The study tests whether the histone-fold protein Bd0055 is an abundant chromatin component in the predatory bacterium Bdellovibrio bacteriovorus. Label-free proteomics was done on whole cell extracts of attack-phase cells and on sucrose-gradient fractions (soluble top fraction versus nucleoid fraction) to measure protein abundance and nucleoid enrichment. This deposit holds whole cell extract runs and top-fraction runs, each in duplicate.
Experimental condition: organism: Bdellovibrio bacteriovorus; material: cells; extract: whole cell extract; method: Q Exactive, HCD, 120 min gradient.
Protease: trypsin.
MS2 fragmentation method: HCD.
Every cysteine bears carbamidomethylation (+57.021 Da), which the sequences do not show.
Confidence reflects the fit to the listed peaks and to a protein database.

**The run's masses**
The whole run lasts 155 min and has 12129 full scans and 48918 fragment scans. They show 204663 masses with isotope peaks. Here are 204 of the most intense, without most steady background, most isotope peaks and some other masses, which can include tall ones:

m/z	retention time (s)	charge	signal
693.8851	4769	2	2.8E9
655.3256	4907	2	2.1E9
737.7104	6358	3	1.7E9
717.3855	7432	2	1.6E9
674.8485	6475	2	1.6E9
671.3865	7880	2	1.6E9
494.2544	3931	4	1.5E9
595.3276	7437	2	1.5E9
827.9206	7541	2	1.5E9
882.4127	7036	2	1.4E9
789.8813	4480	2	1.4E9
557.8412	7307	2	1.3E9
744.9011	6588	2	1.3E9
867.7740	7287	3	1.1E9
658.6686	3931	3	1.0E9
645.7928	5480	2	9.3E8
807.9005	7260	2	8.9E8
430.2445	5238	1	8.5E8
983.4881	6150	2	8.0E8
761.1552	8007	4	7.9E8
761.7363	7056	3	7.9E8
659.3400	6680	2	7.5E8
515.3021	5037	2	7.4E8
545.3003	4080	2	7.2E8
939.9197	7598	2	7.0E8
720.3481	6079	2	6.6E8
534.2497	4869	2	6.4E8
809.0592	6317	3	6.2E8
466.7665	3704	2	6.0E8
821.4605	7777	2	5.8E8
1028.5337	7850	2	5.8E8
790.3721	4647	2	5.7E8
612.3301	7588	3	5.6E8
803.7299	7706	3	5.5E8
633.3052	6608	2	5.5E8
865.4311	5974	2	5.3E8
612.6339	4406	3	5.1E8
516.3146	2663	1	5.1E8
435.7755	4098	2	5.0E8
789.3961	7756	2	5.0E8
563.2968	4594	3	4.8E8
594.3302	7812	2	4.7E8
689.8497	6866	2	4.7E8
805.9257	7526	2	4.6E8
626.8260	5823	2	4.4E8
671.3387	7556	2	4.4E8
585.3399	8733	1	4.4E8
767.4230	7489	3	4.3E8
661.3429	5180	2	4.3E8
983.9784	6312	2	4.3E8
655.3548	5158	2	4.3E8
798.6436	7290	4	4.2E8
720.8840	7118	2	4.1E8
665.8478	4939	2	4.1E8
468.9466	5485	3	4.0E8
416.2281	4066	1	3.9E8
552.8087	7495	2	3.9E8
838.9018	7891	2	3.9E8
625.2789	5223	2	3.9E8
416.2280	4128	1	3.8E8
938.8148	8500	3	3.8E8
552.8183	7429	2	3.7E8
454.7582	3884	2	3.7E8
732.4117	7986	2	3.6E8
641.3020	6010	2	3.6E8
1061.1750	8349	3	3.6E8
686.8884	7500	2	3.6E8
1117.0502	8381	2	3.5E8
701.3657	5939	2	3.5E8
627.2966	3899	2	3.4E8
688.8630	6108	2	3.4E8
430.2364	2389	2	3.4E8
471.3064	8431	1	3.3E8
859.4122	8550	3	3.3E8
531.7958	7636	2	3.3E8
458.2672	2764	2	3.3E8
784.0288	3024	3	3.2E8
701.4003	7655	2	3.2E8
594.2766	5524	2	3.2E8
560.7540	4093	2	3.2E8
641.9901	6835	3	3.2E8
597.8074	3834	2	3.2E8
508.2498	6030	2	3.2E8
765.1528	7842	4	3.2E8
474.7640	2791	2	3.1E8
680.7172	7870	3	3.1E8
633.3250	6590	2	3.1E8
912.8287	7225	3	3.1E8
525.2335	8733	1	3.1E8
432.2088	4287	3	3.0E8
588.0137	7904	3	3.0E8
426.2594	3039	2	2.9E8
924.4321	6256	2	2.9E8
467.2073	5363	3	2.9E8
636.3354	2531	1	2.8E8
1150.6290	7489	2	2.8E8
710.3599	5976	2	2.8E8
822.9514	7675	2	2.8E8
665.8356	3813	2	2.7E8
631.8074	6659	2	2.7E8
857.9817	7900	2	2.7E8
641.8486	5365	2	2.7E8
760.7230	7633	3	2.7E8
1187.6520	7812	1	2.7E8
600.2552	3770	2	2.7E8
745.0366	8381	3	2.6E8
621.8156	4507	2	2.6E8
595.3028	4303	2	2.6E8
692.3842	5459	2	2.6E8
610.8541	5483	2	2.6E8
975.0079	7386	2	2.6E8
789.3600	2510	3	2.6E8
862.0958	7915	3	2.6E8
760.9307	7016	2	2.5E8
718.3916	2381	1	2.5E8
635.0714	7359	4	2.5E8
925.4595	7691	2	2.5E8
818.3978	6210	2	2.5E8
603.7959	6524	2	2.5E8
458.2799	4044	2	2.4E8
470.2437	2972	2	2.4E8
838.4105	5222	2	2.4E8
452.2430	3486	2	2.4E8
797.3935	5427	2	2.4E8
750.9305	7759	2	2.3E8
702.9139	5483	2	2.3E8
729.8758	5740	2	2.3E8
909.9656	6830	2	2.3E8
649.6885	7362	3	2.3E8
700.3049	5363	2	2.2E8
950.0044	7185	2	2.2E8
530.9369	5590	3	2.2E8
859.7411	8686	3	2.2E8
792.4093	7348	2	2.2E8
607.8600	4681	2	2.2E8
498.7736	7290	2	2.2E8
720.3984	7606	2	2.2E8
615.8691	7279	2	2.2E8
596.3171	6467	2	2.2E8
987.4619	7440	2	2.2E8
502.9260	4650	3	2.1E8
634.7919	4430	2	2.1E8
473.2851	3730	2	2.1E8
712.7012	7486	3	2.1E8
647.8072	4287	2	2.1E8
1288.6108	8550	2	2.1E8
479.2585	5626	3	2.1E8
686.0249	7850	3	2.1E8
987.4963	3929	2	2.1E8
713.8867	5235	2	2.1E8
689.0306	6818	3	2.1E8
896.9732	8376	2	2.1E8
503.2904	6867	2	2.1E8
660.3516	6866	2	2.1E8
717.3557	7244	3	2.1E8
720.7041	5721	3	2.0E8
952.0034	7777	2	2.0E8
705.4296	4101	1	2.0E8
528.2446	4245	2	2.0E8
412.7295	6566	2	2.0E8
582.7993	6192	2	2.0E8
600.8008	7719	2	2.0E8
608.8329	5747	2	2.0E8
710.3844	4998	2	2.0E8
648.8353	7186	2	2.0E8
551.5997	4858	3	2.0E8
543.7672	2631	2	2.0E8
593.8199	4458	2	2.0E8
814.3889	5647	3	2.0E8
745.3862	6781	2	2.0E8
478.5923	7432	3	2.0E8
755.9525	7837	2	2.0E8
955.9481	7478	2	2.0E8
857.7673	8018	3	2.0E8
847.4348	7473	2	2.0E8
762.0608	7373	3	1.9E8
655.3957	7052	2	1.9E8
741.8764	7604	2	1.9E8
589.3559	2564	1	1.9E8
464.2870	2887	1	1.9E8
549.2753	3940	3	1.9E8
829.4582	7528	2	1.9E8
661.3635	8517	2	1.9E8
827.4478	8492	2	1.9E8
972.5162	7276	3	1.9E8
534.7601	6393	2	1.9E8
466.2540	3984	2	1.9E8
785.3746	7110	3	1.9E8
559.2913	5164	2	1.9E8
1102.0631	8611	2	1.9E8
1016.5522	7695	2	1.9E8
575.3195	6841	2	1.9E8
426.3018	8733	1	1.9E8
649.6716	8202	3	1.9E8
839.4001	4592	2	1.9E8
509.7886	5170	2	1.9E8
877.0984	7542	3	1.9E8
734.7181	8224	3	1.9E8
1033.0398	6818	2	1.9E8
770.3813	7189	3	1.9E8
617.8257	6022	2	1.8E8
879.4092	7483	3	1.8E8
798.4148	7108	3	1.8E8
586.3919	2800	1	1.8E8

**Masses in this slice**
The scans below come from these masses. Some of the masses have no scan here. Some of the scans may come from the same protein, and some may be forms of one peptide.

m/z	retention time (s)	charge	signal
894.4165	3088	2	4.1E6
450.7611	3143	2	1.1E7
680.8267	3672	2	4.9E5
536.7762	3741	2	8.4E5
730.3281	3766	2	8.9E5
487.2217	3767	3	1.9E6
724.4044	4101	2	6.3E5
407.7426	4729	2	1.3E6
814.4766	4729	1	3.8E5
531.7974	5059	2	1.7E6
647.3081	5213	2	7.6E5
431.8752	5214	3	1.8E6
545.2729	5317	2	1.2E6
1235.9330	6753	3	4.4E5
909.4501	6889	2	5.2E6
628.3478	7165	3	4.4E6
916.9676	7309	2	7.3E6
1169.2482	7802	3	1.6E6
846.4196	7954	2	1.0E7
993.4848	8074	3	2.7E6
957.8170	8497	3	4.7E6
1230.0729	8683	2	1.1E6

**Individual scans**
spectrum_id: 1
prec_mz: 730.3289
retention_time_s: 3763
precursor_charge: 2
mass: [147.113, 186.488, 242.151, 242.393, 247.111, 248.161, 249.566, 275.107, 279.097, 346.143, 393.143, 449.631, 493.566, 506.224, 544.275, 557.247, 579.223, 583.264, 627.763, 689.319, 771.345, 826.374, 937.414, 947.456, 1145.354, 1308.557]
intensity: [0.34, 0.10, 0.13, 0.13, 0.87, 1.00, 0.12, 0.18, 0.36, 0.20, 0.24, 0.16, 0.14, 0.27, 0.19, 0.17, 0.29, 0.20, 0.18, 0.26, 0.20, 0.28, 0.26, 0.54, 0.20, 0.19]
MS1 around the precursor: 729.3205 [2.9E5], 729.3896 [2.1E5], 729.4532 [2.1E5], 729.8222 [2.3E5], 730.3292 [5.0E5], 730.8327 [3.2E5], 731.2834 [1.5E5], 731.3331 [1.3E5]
Labelled peaks: {"147.11": "y1+", "248.16": "y2+", "689.32": "y5+", "826.37": "y6+", "279.10": "b2+", "393.14": "b3+", "506.22": "b4+", "771.35": "b6+", "937.41": "y7-NH3+", "242.15": "int LQ", "579.22": "int HYYD"}
Ranking:
1. YDNLQHYYDTK [0.99]

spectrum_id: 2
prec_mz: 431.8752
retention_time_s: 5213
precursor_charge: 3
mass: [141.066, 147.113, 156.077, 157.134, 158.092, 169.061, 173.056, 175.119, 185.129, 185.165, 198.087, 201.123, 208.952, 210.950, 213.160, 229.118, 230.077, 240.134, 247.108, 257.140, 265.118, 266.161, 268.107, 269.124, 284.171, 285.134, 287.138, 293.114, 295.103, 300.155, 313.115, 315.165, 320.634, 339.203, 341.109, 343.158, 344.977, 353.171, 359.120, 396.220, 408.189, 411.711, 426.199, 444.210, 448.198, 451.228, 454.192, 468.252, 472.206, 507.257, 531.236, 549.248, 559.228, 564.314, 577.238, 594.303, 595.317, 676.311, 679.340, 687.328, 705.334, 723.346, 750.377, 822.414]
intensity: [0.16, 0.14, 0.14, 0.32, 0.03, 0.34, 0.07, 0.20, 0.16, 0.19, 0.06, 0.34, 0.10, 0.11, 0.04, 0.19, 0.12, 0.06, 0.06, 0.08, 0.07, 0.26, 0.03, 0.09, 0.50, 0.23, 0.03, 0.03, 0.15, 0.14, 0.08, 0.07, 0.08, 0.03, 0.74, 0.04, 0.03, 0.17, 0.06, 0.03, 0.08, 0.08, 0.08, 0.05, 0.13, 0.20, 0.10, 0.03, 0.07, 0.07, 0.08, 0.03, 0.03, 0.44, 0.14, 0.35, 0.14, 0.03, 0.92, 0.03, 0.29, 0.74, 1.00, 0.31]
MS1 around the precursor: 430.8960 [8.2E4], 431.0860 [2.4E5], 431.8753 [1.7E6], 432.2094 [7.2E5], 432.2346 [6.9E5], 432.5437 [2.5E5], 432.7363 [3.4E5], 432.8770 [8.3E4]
Labelled peaks: {"147.11": "y1+", "284.17": "y2+", "594.30": "y4+", "723.35": "y5+", "822.41": "y6+", "411.71": "y6++", "468.25": "y7++", "359.12": "b4+", "472.21": "b5+", "266.16": "y2-H2O+", "705.33": "y5-H2O+", "353.17": "y5-H2O++", "169.06": "b2-H2O+", "341.11": "b4-H2O+", "454.19": "b5-H2O+", "444.21": "a5+", "426.20": "parent-NH3+++", "230.08": "int GGD", "343.16": "int GGDL", "448.20": "int YFH", "577.24": "int EYFH"}
Ranking:
1. EGGDLVEYFHK [0.99]
Likely interfering peptide: IADLFER/2 at m/z 432.23, with y1+ 175.12, b2+ 185.13, b3+ 300.16, y3+ 451.23, y4+ 564.31, y5+ 679.34, y6+ 750.38

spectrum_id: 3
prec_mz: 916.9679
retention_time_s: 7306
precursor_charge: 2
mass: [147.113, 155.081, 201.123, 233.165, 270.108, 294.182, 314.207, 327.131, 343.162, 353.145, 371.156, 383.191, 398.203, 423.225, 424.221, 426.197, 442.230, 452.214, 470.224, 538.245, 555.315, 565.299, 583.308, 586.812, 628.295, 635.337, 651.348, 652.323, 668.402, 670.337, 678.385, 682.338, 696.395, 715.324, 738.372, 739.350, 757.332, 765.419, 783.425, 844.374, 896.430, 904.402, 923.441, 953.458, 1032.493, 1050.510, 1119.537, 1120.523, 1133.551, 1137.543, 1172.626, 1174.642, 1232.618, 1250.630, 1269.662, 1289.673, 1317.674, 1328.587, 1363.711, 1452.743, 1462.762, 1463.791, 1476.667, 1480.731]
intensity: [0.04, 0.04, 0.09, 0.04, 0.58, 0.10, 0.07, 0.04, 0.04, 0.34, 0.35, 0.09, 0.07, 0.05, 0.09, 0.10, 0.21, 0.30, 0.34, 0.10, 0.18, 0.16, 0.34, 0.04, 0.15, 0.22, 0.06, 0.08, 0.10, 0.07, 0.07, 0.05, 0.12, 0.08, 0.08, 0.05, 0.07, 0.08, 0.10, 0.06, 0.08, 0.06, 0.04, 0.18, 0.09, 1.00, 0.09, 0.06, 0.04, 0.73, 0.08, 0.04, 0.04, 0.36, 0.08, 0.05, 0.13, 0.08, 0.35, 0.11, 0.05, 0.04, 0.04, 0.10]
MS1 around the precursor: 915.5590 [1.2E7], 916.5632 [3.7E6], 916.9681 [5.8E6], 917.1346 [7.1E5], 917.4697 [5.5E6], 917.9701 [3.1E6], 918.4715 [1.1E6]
Labelled peaks: {"147.11": "y1+", "294.18": "y2+", "423.23": "y3+", "538.25": "y4+", "738.37": "y6+", "896.43": "y8+", "953.46": "y9+", "1050.51": "y10+", "1137.54": "y11+", "1250.63": "y12+", "1363.71": "y13+", "1462.76": "y14+", "155.08": "b2+", "270.11": "b3+", "371.16": "b4+", "470.22": "b5+", "583.31": "b6+", "696.40": "b7+", "783.43": "b8+", "1032.49": "y10-H2O+", "1119.54": "y11-H2O+", "1120.52": "y11-NH3+", "1232.62": "y12-H2O+", "353.15": "b4-H2O+", "452.21": "b5-H2O+", "565.30": "b6-H2O+", "678.39": "b7-H2O+", "765.42": "b8-H2O+", "343.16": "a4+", "442.23": "a5+", "555.32": "a6+", "668.40": "a7+", "201.12": "int TV", "314.21": "int TVL"}
Ranking:
1. PGDTVLLSPGGTSLDEFK [0.99]

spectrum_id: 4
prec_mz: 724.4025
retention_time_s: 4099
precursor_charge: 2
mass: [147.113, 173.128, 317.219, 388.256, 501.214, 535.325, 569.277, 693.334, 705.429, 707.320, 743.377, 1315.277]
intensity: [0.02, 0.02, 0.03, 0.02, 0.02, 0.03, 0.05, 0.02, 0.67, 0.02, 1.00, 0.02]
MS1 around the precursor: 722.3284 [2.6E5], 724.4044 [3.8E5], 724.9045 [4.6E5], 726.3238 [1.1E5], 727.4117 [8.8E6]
Labelled peaks: -
Ranking: unidentified

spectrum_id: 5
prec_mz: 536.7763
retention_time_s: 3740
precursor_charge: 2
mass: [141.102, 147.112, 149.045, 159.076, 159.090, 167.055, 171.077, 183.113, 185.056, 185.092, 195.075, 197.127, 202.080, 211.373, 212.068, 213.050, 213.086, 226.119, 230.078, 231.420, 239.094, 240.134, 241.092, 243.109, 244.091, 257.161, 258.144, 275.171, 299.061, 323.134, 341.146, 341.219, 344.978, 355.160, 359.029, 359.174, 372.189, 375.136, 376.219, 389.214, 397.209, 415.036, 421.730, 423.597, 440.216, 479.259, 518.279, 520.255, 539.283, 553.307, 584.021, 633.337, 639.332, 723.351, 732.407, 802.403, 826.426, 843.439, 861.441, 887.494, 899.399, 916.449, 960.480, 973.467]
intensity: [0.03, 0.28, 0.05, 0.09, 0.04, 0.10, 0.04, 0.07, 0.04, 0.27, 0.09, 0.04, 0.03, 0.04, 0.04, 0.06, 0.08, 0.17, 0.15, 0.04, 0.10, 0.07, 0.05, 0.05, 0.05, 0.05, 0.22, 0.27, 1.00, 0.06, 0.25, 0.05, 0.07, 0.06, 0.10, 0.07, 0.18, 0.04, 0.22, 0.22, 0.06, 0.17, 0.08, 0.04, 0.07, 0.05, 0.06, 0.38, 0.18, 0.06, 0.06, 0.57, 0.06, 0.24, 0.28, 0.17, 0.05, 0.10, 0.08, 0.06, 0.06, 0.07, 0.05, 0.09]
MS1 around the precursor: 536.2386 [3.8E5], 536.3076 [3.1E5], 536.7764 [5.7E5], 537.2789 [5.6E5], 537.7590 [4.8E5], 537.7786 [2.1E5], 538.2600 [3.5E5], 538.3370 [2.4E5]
Labelled peaks: {"147.11": "y1+", "275.17": "y2+", "389.21": "y3+", "520.26": "y4+", "633.34": "y5+", "732.41": "y6+", "479.26": "y8++", "213.09": "b2+", "341.15": "b3+", "440.22": "b4+", "553.31": "b5+", "257.16": "y2-H2O+", "258.14": "y2-NH3+", "372.19": "y3-NH3+", "843.44": "y7-NH3+", "195.08": "b2-H2O+", "323.13": "b3-H2O+", "185.09": "a2+", "226.12": "int PQ", "243.11": "int NQ", "341.22": "int QVL", "359.17": "int LMN"}
Ranking:
1. DPQVLMNQK [0.99]

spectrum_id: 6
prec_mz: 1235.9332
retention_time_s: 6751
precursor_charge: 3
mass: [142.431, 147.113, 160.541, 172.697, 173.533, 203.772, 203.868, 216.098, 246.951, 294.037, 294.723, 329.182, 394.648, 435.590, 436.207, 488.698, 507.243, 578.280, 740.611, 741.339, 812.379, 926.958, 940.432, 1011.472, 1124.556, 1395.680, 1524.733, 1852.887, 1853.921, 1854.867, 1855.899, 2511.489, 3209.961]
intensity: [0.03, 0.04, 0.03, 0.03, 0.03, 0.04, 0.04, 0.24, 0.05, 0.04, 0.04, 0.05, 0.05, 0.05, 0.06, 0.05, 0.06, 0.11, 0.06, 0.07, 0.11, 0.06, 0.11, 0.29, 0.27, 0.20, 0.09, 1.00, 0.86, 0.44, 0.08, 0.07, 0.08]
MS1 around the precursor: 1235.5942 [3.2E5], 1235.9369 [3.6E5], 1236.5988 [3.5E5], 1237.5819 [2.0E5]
Labelled peaks: -
Ranking: unidentified

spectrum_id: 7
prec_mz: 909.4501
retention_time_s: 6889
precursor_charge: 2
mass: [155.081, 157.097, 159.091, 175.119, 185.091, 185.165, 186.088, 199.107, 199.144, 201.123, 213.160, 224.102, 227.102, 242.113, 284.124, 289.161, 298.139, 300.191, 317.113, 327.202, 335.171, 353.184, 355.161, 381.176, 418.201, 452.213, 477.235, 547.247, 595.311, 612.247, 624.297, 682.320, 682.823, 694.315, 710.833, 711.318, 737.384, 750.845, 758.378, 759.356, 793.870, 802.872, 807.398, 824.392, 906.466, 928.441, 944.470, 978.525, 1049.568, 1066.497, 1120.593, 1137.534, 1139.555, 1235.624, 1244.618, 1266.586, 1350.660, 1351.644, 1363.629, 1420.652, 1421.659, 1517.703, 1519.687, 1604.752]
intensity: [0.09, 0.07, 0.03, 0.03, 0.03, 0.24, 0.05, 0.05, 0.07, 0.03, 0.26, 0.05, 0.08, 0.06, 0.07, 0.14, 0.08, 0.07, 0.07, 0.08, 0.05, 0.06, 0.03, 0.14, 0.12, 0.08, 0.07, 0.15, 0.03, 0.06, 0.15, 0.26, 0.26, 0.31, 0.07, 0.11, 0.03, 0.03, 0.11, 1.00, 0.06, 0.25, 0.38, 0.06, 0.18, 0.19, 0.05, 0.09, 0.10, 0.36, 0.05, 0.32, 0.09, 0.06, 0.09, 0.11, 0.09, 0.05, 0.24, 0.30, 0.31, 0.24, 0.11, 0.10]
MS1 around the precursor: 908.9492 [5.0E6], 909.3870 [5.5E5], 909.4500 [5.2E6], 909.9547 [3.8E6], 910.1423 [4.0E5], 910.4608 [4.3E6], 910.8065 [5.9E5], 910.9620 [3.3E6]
Labelled peaks: -
Ranking: no peptide assigned
Some peaks fit a peptide that may have been co-isolated: IVNAADDAAGLAISENFK/2 at m/z 909.97, with b2+ 213.16, b3+ 327.20, y5+ 624.30, y6+ 737.38, y9+ 978.53, y10+ 1049.57, y11+ 1120.59, y12+ 1235.62, y13+ 1350.66

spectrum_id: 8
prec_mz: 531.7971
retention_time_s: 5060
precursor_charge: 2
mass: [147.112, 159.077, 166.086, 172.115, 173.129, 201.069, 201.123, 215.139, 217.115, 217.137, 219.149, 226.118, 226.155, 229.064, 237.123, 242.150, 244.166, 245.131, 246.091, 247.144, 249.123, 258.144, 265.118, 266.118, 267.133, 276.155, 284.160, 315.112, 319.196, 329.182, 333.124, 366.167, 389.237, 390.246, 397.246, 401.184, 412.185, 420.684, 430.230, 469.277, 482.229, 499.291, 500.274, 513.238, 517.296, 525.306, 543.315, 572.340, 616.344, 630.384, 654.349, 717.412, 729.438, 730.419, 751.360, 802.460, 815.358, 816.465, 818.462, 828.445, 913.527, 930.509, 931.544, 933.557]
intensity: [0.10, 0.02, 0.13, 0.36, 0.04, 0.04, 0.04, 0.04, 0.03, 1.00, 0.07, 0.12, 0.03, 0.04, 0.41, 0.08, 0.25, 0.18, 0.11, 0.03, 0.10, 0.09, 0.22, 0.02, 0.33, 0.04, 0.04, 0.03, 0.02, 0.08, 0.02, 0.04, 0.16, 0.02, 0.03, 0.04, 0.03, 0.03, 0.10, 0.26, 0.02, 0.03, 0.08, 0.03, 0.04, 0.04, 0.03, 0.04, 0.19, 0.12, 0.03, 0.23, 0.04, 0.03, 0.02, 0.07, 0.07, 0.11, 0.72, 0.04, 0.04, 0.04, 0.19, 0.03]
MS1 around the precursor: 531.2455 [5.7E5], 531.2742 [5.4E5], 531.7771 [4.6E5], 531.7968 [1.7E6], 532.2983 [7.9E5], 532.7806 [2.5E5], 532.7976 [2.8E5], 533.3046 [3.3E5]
Labelled peaks: {"147.11": "y1+", "276.16": "y2+", "389.24": "y3+", "517.30": "y4+", "630.38": "y5+", "717.41": "y6+", "818.46": "y7+", "931.54": "y8+", "245.13": "b2+", "258.14": "y2-H2O+", "499.29": "y4-H2O+", "500.27": "y4-NH3+", "913.53": "y8-H2O+", "217.14": "a2+", "173.13": "int SL-CO", "201.12": "int SL", "215.14": "int LT", "242.15": "int LQ", "329.18": "int SLQ", "430.23": "int TSLQ"}
Ranking:
1. MLTSLQLEK [0.99]
Likely interfering peptide: MNSLFPQPK/2 at m/z 531.28, with y2+ 244.17, b2+ 246.09, b3+ 333.12, y4+ 469.28, y5+ 616.34, y7+ 816.47

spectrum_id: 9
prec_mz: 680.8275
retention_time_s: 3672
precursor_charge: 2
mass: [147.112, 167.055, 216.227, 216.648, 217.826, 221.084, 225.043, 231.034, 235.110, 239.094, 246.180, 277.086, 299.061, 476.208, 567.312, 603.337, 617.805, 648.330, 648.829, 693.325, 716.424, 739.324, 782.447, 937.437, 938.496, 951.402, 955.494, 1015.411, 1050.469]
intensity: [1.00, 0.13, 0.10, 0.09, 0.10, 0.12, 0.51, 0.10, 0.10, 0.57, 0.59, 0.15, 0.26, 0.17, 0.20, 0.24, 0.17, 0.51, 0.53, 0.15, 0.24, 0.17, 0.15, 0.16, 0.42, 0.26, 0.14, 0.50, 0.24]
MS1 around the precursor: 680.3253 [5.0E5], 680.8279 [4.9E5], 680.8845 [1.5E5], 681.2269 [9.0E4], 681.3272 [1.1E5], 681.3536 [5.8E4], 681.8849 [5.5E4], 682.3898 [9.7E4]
Labelled peaks: -
Ranking: unknown

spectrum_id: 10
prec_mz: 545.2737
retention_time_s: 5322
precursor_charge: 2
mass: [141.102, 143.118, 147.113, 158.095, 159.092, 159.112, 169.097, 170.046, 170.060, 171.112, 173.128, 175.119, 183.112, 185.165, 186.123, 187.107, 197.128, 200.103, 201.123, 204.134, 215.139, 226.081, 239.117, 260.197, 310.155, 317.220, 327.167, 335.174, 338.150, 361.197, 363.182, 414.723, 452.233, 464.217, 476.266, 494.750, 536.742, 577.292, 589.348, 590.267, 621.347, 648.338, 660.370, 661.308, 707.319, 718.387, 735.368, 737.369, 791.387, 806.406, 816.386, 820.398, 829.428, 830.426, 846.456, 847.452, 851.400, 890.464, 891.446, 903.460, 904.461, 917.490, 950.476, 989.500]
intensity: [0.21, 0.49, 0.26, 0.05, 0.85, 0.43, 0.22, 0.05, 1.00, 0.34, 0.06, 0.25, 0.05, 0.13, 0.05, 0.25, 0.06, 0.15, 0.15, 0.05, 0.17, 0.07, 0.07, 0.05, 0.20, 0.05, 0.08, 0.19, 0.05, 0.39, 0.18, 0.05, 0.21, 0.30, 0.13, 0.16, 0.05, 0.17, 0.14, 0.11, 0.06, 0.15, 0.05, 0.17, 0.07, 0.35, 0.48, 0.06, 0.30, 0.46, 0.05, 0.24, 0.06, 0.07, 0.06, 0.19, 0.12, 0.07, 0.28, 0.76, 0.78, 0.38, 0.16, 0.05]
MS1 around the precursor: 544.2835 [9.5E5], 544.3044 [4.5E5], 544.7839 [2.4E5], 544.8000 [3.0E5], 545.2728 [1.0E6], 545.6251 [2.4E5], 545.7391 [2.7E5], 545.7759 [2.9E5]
Labelled peaks: {"147.11": "y1+", "335.17": "y3+", "464.22": "y4+", "648.34": "y6+", "735.37": "y7+", "806.41": "y8+", "903.46": "y9+", "452.23": "y9++", "327.17": "int PASA", "159.09": "immonium W", "904.46": "y9+ isotope"}
Ranking:
1. WPASAIEGMK [0.95]
Likely interfering peptide: AVAQELIGMR/2 at m/z 544.30, with b2+ 171.11, y1+ 175.12, y3+ 363.18, y4+ 476.27, y5+ 589.35, y6+ 718.39, y8+ 917.49

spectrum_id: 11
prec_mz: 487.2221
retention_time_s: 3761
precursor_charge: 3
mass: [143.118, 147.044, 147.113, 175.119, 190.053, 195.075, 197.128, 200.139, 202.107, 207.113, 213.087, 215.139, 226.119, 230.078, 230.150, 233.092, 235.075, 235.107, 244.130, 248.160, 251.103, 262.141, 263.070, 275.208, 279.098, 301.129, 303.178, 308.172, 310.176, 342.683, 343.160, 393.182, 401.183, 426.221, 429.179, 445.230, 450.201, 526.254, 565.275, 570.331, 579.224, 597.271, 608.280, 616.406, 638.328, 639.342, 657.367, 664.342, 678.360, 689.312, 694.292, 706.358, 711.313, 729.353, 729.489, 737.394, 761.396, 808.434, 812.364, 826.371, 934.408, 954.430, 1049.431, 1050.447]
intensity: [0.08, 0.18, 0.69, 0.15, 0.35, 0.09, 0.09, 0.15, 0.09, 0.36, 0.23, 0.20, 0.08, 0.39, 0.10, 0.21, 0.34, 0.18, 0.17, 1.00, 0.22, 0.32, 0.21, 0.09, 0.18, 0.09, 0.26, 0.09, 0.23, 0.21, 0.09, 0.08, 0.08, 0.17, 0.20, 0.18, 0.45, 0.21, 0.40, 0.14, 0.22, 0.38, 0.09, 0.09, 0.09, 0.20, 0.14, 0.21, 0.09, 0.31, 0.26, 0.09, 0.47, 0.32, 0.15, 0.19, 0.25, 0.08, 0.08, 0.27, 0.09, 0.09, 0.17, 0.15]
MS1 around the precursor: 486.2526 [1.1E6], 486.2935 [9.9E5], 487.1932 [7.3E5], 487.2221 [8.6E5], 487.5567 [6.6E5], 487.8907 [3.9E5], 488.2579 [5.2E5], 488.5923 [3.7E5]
The same neutral mass as scan 1, in a different charge state and at about the same time. Shared peaks include that scan's b2+, y1+, y2+, y5+ and y6+.
Labelled peaks: {"147.11": "y1+", "248.16": "y2+", "526.25": "y4+", "689.31": "y5+", "826.37": "y6+", "954.43": "y7+", "279.10": "b2+", "934.41": "b7+", "230.15": "y2-H2O+", "251.10": "a2+", "343.16": "int DNL"}
Ranking:
1. YDNLQHYYDTK [0.99]

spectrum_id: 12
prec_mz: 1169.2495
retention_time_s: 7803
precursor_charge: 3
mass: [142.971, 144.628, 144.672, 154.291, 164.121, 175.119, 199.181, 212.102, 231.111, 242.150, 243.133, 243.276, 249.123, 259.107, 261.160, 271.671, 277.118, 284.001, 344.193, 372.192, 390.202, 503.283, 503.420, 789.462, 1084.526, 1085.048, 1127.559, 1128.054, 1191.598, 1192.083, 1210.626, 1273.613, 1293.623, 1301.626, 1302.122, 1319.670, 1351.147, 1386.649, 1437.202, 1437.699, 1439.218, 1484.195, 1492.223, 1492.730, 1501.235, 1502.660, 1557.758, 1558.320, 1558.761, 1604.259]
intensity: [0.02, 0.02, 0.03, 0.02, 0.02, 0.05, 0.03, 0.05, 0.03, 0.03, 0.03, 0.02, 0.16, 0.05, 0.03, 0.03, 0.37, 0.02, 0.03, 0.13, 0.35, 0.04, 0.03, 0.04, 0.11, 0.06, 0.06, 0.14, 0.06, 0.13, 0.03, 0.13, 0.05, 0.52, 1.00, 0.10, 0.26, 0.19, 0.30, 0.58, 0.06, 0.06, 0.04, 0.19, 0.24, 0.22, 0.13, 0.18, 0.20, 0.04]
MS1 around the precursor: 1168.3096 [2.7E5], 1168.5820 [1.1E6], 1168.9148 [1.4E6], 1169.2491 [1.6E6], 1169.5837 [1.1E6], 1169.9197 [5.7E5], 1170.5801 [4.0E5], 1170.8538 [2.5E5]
Labelled peaks: {"175.12": "y1+", "789.46": "y7+", "1319.67": "y11+", "1127.56": "y19++", "1191.60": "y20++", "1301.63": "y22++", "1351.15": "y23++", "1437.20": "y25++", "1501.24": "y26++", "1557.76": "y27++", "277.12": "b2+", "390.20": "b3+", "503.28": "b4+", "1386.65": "b24++", "1492.22": "y26-H2O++", "1492.73": "y26-NH3++", "259.11": "b2-H2O+", "372.19": "b3-H2O+", "1084.53": "b19-NH3++", "249.12": "a2+", "242.15": "int IQ", "243.13": "int LE", "261.16": "int FL", "1128.05": "y19++ isotope", "1302.12": "y22++ isotope", "1437.70": "y25++ isotope"}
Ranking:
1. EFLIQTAVGYQSGNYLERDEWSQGPYLALR picked at isotope +2 [0.90]

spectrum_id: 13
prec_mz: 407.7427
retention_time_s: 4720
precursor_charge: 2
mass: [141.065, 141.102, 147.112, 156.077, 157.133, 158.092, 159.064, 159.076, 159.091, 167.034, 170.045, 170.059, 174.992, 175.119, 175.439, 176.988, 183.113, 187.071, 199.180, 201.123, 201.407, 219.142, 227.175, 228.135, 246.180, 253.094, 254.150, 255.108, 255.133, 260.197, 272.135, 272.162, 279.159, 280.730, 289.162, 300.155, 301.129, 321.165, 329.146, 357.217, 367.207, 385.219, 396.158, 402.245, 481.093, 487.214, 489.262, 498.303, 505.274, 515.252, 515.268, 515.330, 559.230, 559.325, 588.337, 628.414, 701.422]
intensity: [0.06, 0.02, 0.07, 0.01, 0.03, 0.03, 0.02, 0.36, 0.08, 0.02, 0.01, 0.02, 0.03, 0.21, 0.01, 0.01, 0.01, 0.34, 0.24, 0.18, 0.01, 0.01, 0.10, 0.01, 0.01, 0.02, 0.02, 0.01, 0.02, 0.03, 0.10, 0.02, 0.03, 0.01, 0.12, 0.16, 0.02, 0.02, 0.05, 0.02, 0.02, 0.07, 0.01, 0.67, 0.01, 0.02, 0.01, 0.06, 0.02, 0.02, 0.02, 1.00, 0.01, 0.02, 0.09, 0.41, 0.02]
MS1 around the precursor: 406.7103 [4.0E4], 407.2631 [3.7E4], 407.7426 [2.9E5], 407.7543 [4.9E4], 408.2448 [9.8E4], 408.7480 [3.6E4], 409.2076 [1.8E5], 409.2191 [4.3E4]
Labelled peaks: {"175.12": "y1+", "289.16": "y2+", "402.25": "y3+", "515.33": "y4+", "628.41": "y5+", "187.07": "b2+", "300.16": "b3+", "158.09": "y1-NH3+", "272.14": "y2-NH3+", "385.22": "y3-NH3+", "498.30": "y4-NH3+", "159.08": "a2+", "272.16": "a3+", "199.18": "int LL-CO", "227.18": "int LL", "228.14": "int LN"}
Ranking:
1. DALLLNR [0.99]

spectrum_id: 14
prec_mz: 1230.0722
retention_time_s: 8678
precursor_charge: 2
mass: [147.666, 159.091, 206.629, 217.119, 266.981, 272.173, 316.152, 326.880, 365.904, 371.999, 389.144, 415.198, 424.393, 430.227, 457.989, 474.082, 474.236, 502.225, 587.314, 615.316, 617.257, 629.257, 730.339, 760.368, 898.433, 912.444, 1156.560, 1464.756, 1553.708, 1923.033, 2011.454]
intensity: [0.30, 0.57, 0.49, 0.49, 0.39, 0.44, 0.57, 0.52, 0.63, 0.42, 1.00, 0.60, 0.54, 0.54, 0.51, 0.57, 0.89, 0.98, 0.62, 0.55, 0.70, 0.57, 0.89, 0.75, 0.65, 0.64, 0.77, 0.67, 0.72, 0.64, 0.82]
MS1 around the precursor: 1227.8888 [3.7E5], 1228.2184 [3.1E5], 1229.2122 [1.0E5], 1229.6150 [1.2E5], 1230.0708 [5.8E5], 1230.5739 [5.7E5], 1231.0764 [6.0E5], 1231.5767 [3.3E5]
Labelled peaks: -
Ranking: unidentified

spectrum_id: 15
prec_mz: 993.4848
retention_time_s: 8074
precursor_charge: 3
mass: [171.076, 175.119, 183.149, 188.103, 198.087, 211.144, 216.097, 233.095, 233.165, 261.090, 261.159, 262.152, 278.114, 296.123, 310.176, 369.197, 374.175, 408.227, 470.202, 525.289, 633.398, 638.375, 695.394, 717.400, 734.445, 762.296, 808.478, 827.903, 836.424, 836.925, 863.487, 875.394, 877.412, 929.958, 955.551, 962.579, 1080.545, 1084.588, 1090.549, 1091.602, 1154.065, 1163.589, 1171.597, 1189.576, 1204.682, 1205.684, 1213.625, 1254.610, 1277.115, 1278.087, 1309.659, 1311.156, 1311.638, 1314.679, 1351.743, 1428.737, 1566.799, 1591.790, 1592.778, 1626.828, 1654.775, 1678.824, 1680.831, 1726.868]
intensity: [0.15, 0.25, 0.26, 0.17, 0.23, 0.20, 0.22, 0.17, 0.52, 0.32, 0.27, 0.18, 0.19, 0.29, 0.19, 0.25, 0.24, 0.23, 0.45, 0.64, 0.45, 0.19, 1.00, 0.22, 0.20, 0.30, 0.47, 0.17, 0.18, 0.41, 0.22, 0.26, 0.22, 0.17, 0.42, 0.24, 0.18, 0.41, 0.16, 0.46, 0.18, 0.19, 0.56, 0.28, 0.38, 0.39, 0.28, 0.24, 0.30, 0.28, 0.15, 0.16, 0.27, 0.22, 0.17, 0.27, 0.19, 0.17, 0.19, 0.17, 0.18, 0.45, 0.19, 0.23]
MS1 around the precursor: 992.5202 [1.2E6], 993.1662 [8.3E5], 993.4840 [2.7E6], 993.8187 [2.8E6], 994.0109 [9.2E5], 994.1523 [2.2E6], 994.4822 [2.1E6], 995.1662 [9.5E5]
Labelled peaks: {"175.12": "y1+", "369.20": "y3+", "525.29": "y5+", "638.38": "y6+", "695.39": "y7+", "808.48": "y8+", "955.55": "y9+", "1084.59": "y10+", "1213.63": "y11+", "1314.68": "y12+", "1428.74": "y13+", "1591.79": "y14+", "1678.82": "y15+", "1277.12": "y22++", "216.10": "b2+", "198.09": "b2-H2O+", "296.12": "b3-NH3+", "408.23": "b4-H2O+", "877.41": "b8-H2O+", "188.10": "a2+", "470.20": "int PAWD"}
Ranking:
1. QSPLPAWDYEISYNTEEFLGIGVGHR [0.99]

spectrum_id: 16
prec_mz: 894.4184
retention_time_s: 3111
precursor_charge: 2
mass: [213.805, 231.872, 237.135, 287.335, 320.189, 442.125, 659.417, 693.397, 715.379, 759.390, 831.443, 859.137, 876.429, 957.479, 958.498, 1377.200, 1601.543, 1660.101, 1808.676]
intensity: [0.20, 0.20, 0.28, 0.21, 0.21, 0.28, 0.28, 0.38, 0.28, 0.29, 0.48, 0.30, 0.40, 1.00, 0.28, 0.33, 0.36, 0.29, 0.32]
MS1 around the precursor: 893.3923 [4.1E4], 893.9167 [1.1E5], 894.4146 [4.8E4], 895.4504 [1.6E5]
Labelled peaks: -
Ranking: none found

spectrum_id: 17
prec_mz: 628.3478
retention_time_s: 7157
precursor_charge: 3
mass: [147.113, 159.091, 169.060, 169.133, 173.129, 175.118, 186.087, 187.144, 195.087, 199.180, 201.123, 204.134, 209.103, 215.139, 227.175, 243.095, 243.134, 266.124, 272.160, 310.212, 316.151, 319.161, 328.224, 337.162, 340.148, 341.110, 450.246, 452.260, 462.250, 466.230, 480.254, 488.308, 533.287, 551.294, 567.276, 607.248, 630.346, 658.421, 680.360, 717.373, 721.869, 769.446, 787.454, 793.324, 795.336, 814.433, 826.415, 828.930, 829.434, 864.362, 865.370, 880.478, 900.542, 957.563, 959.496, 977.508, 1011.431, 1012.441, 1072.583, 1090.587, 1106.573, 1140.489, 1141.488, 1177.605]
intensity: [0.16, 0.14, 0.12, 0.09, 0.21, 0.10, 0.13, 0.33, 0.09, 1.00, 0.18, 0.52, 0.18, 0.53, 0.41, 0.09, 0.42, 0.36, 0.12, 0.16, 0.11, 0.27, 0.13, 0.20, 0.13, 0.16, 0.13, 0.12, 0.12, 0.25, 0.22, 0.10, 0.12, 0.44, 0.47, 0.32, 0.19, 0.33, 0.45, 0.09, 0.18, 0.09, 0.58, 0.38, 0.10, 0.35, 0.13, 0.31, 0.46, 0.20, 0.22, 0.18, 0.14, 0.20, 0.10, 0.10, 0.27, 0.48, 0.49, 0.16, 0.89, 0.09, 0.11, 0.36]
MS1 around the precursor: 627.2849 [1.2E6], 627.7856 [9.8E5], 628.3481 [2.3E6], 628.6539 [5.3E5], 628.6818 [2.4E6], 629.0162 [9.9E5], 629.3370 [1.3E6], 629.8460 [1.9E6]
Labelled peaks: {"147.11": "y1+", "204.13": "y2+", "319.16": "y3+", "466.23": "y4+", "567.28": "y5+", "680.36": "y6+", "880.48": "y8+", "1106.57": "y10+", "1177.61": "y11+", "721.87": "y14++", "828.93": "y16++", "227.18": "b2+", "328.22": "b3+", "1090.59": "b11+", "310.21": "b3-H2O+", "1072.58": "b11-H2O+", "199.18": "a2+", "266.12": "int AGH", "337.16": "int AGHA", "829.43": "y16++ isotope"}
Ranking:
1. LLTLAGHAPESILTFDGK [0.99]

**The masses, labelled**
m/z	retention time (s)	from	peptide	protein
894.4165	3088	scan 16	unassigned	-
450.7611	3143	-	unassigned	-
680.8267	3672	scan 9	unassigned	-
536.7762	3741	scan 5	DPQVLMNQK	murD
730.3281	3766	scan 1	YDNLQHYYDTK	murD
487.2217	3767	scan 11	YDNLQHYYDTK	murD
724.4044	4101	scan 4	unassigned	-
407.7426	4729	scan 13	DALLLNR	murD
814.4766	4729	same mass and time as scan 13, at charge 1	DALLLNR	murD
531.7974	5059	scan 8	MLTSLQLEK	murD
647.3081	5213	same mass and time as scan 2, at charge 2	EGGDLVEYFHK	murD
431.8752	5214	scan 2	EGGDLVEYFHK	murD
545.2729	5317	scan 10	WPASAIEGMK	murD
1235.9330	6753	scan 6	unassigned	-
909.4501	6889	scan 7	unassigned	-
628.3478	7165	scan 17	LLTLAGHAPESILTFDGK	murD
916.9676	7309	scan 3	PGDTVLLSPGGTSLDEFK	murD
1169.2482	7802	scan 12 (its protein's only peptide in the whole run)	EFLIQTAVGYQSGNYLERDEWSQGPYLALR picked at isotope +2	Outer membrane protein beta-barrel domain-containing protein (Q6MIK9) (rests on one peptide)
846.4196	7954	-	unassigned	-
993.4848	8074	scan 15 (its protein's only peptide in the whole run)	QSPLPAWDYEISYNTEEFLGIGVGHR	Outer membrane protein beta-barrel domain-containing protein (Q6MIK9) (rests on one peptide)
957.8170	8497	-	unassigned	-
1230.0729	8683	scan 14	unassigned	-

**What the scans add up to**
- Scans 1, 2, 3, 5, 8, 10, 11, 13 and 17: 8 peptides of MurD protein (murD, Q6MRM3). These scans cover residues 11-28, 36-44, 175-185, 194-211, 227-235, 259-268 and 381-398 of its 418 residues.
- Scans 12 and 15: 2 peptides of Outer membrane protein beta-barrel domain-containing protein (Bd3146, Q6MIK9). These scans cover residues 55-84 and 90-115 of its 188 residues.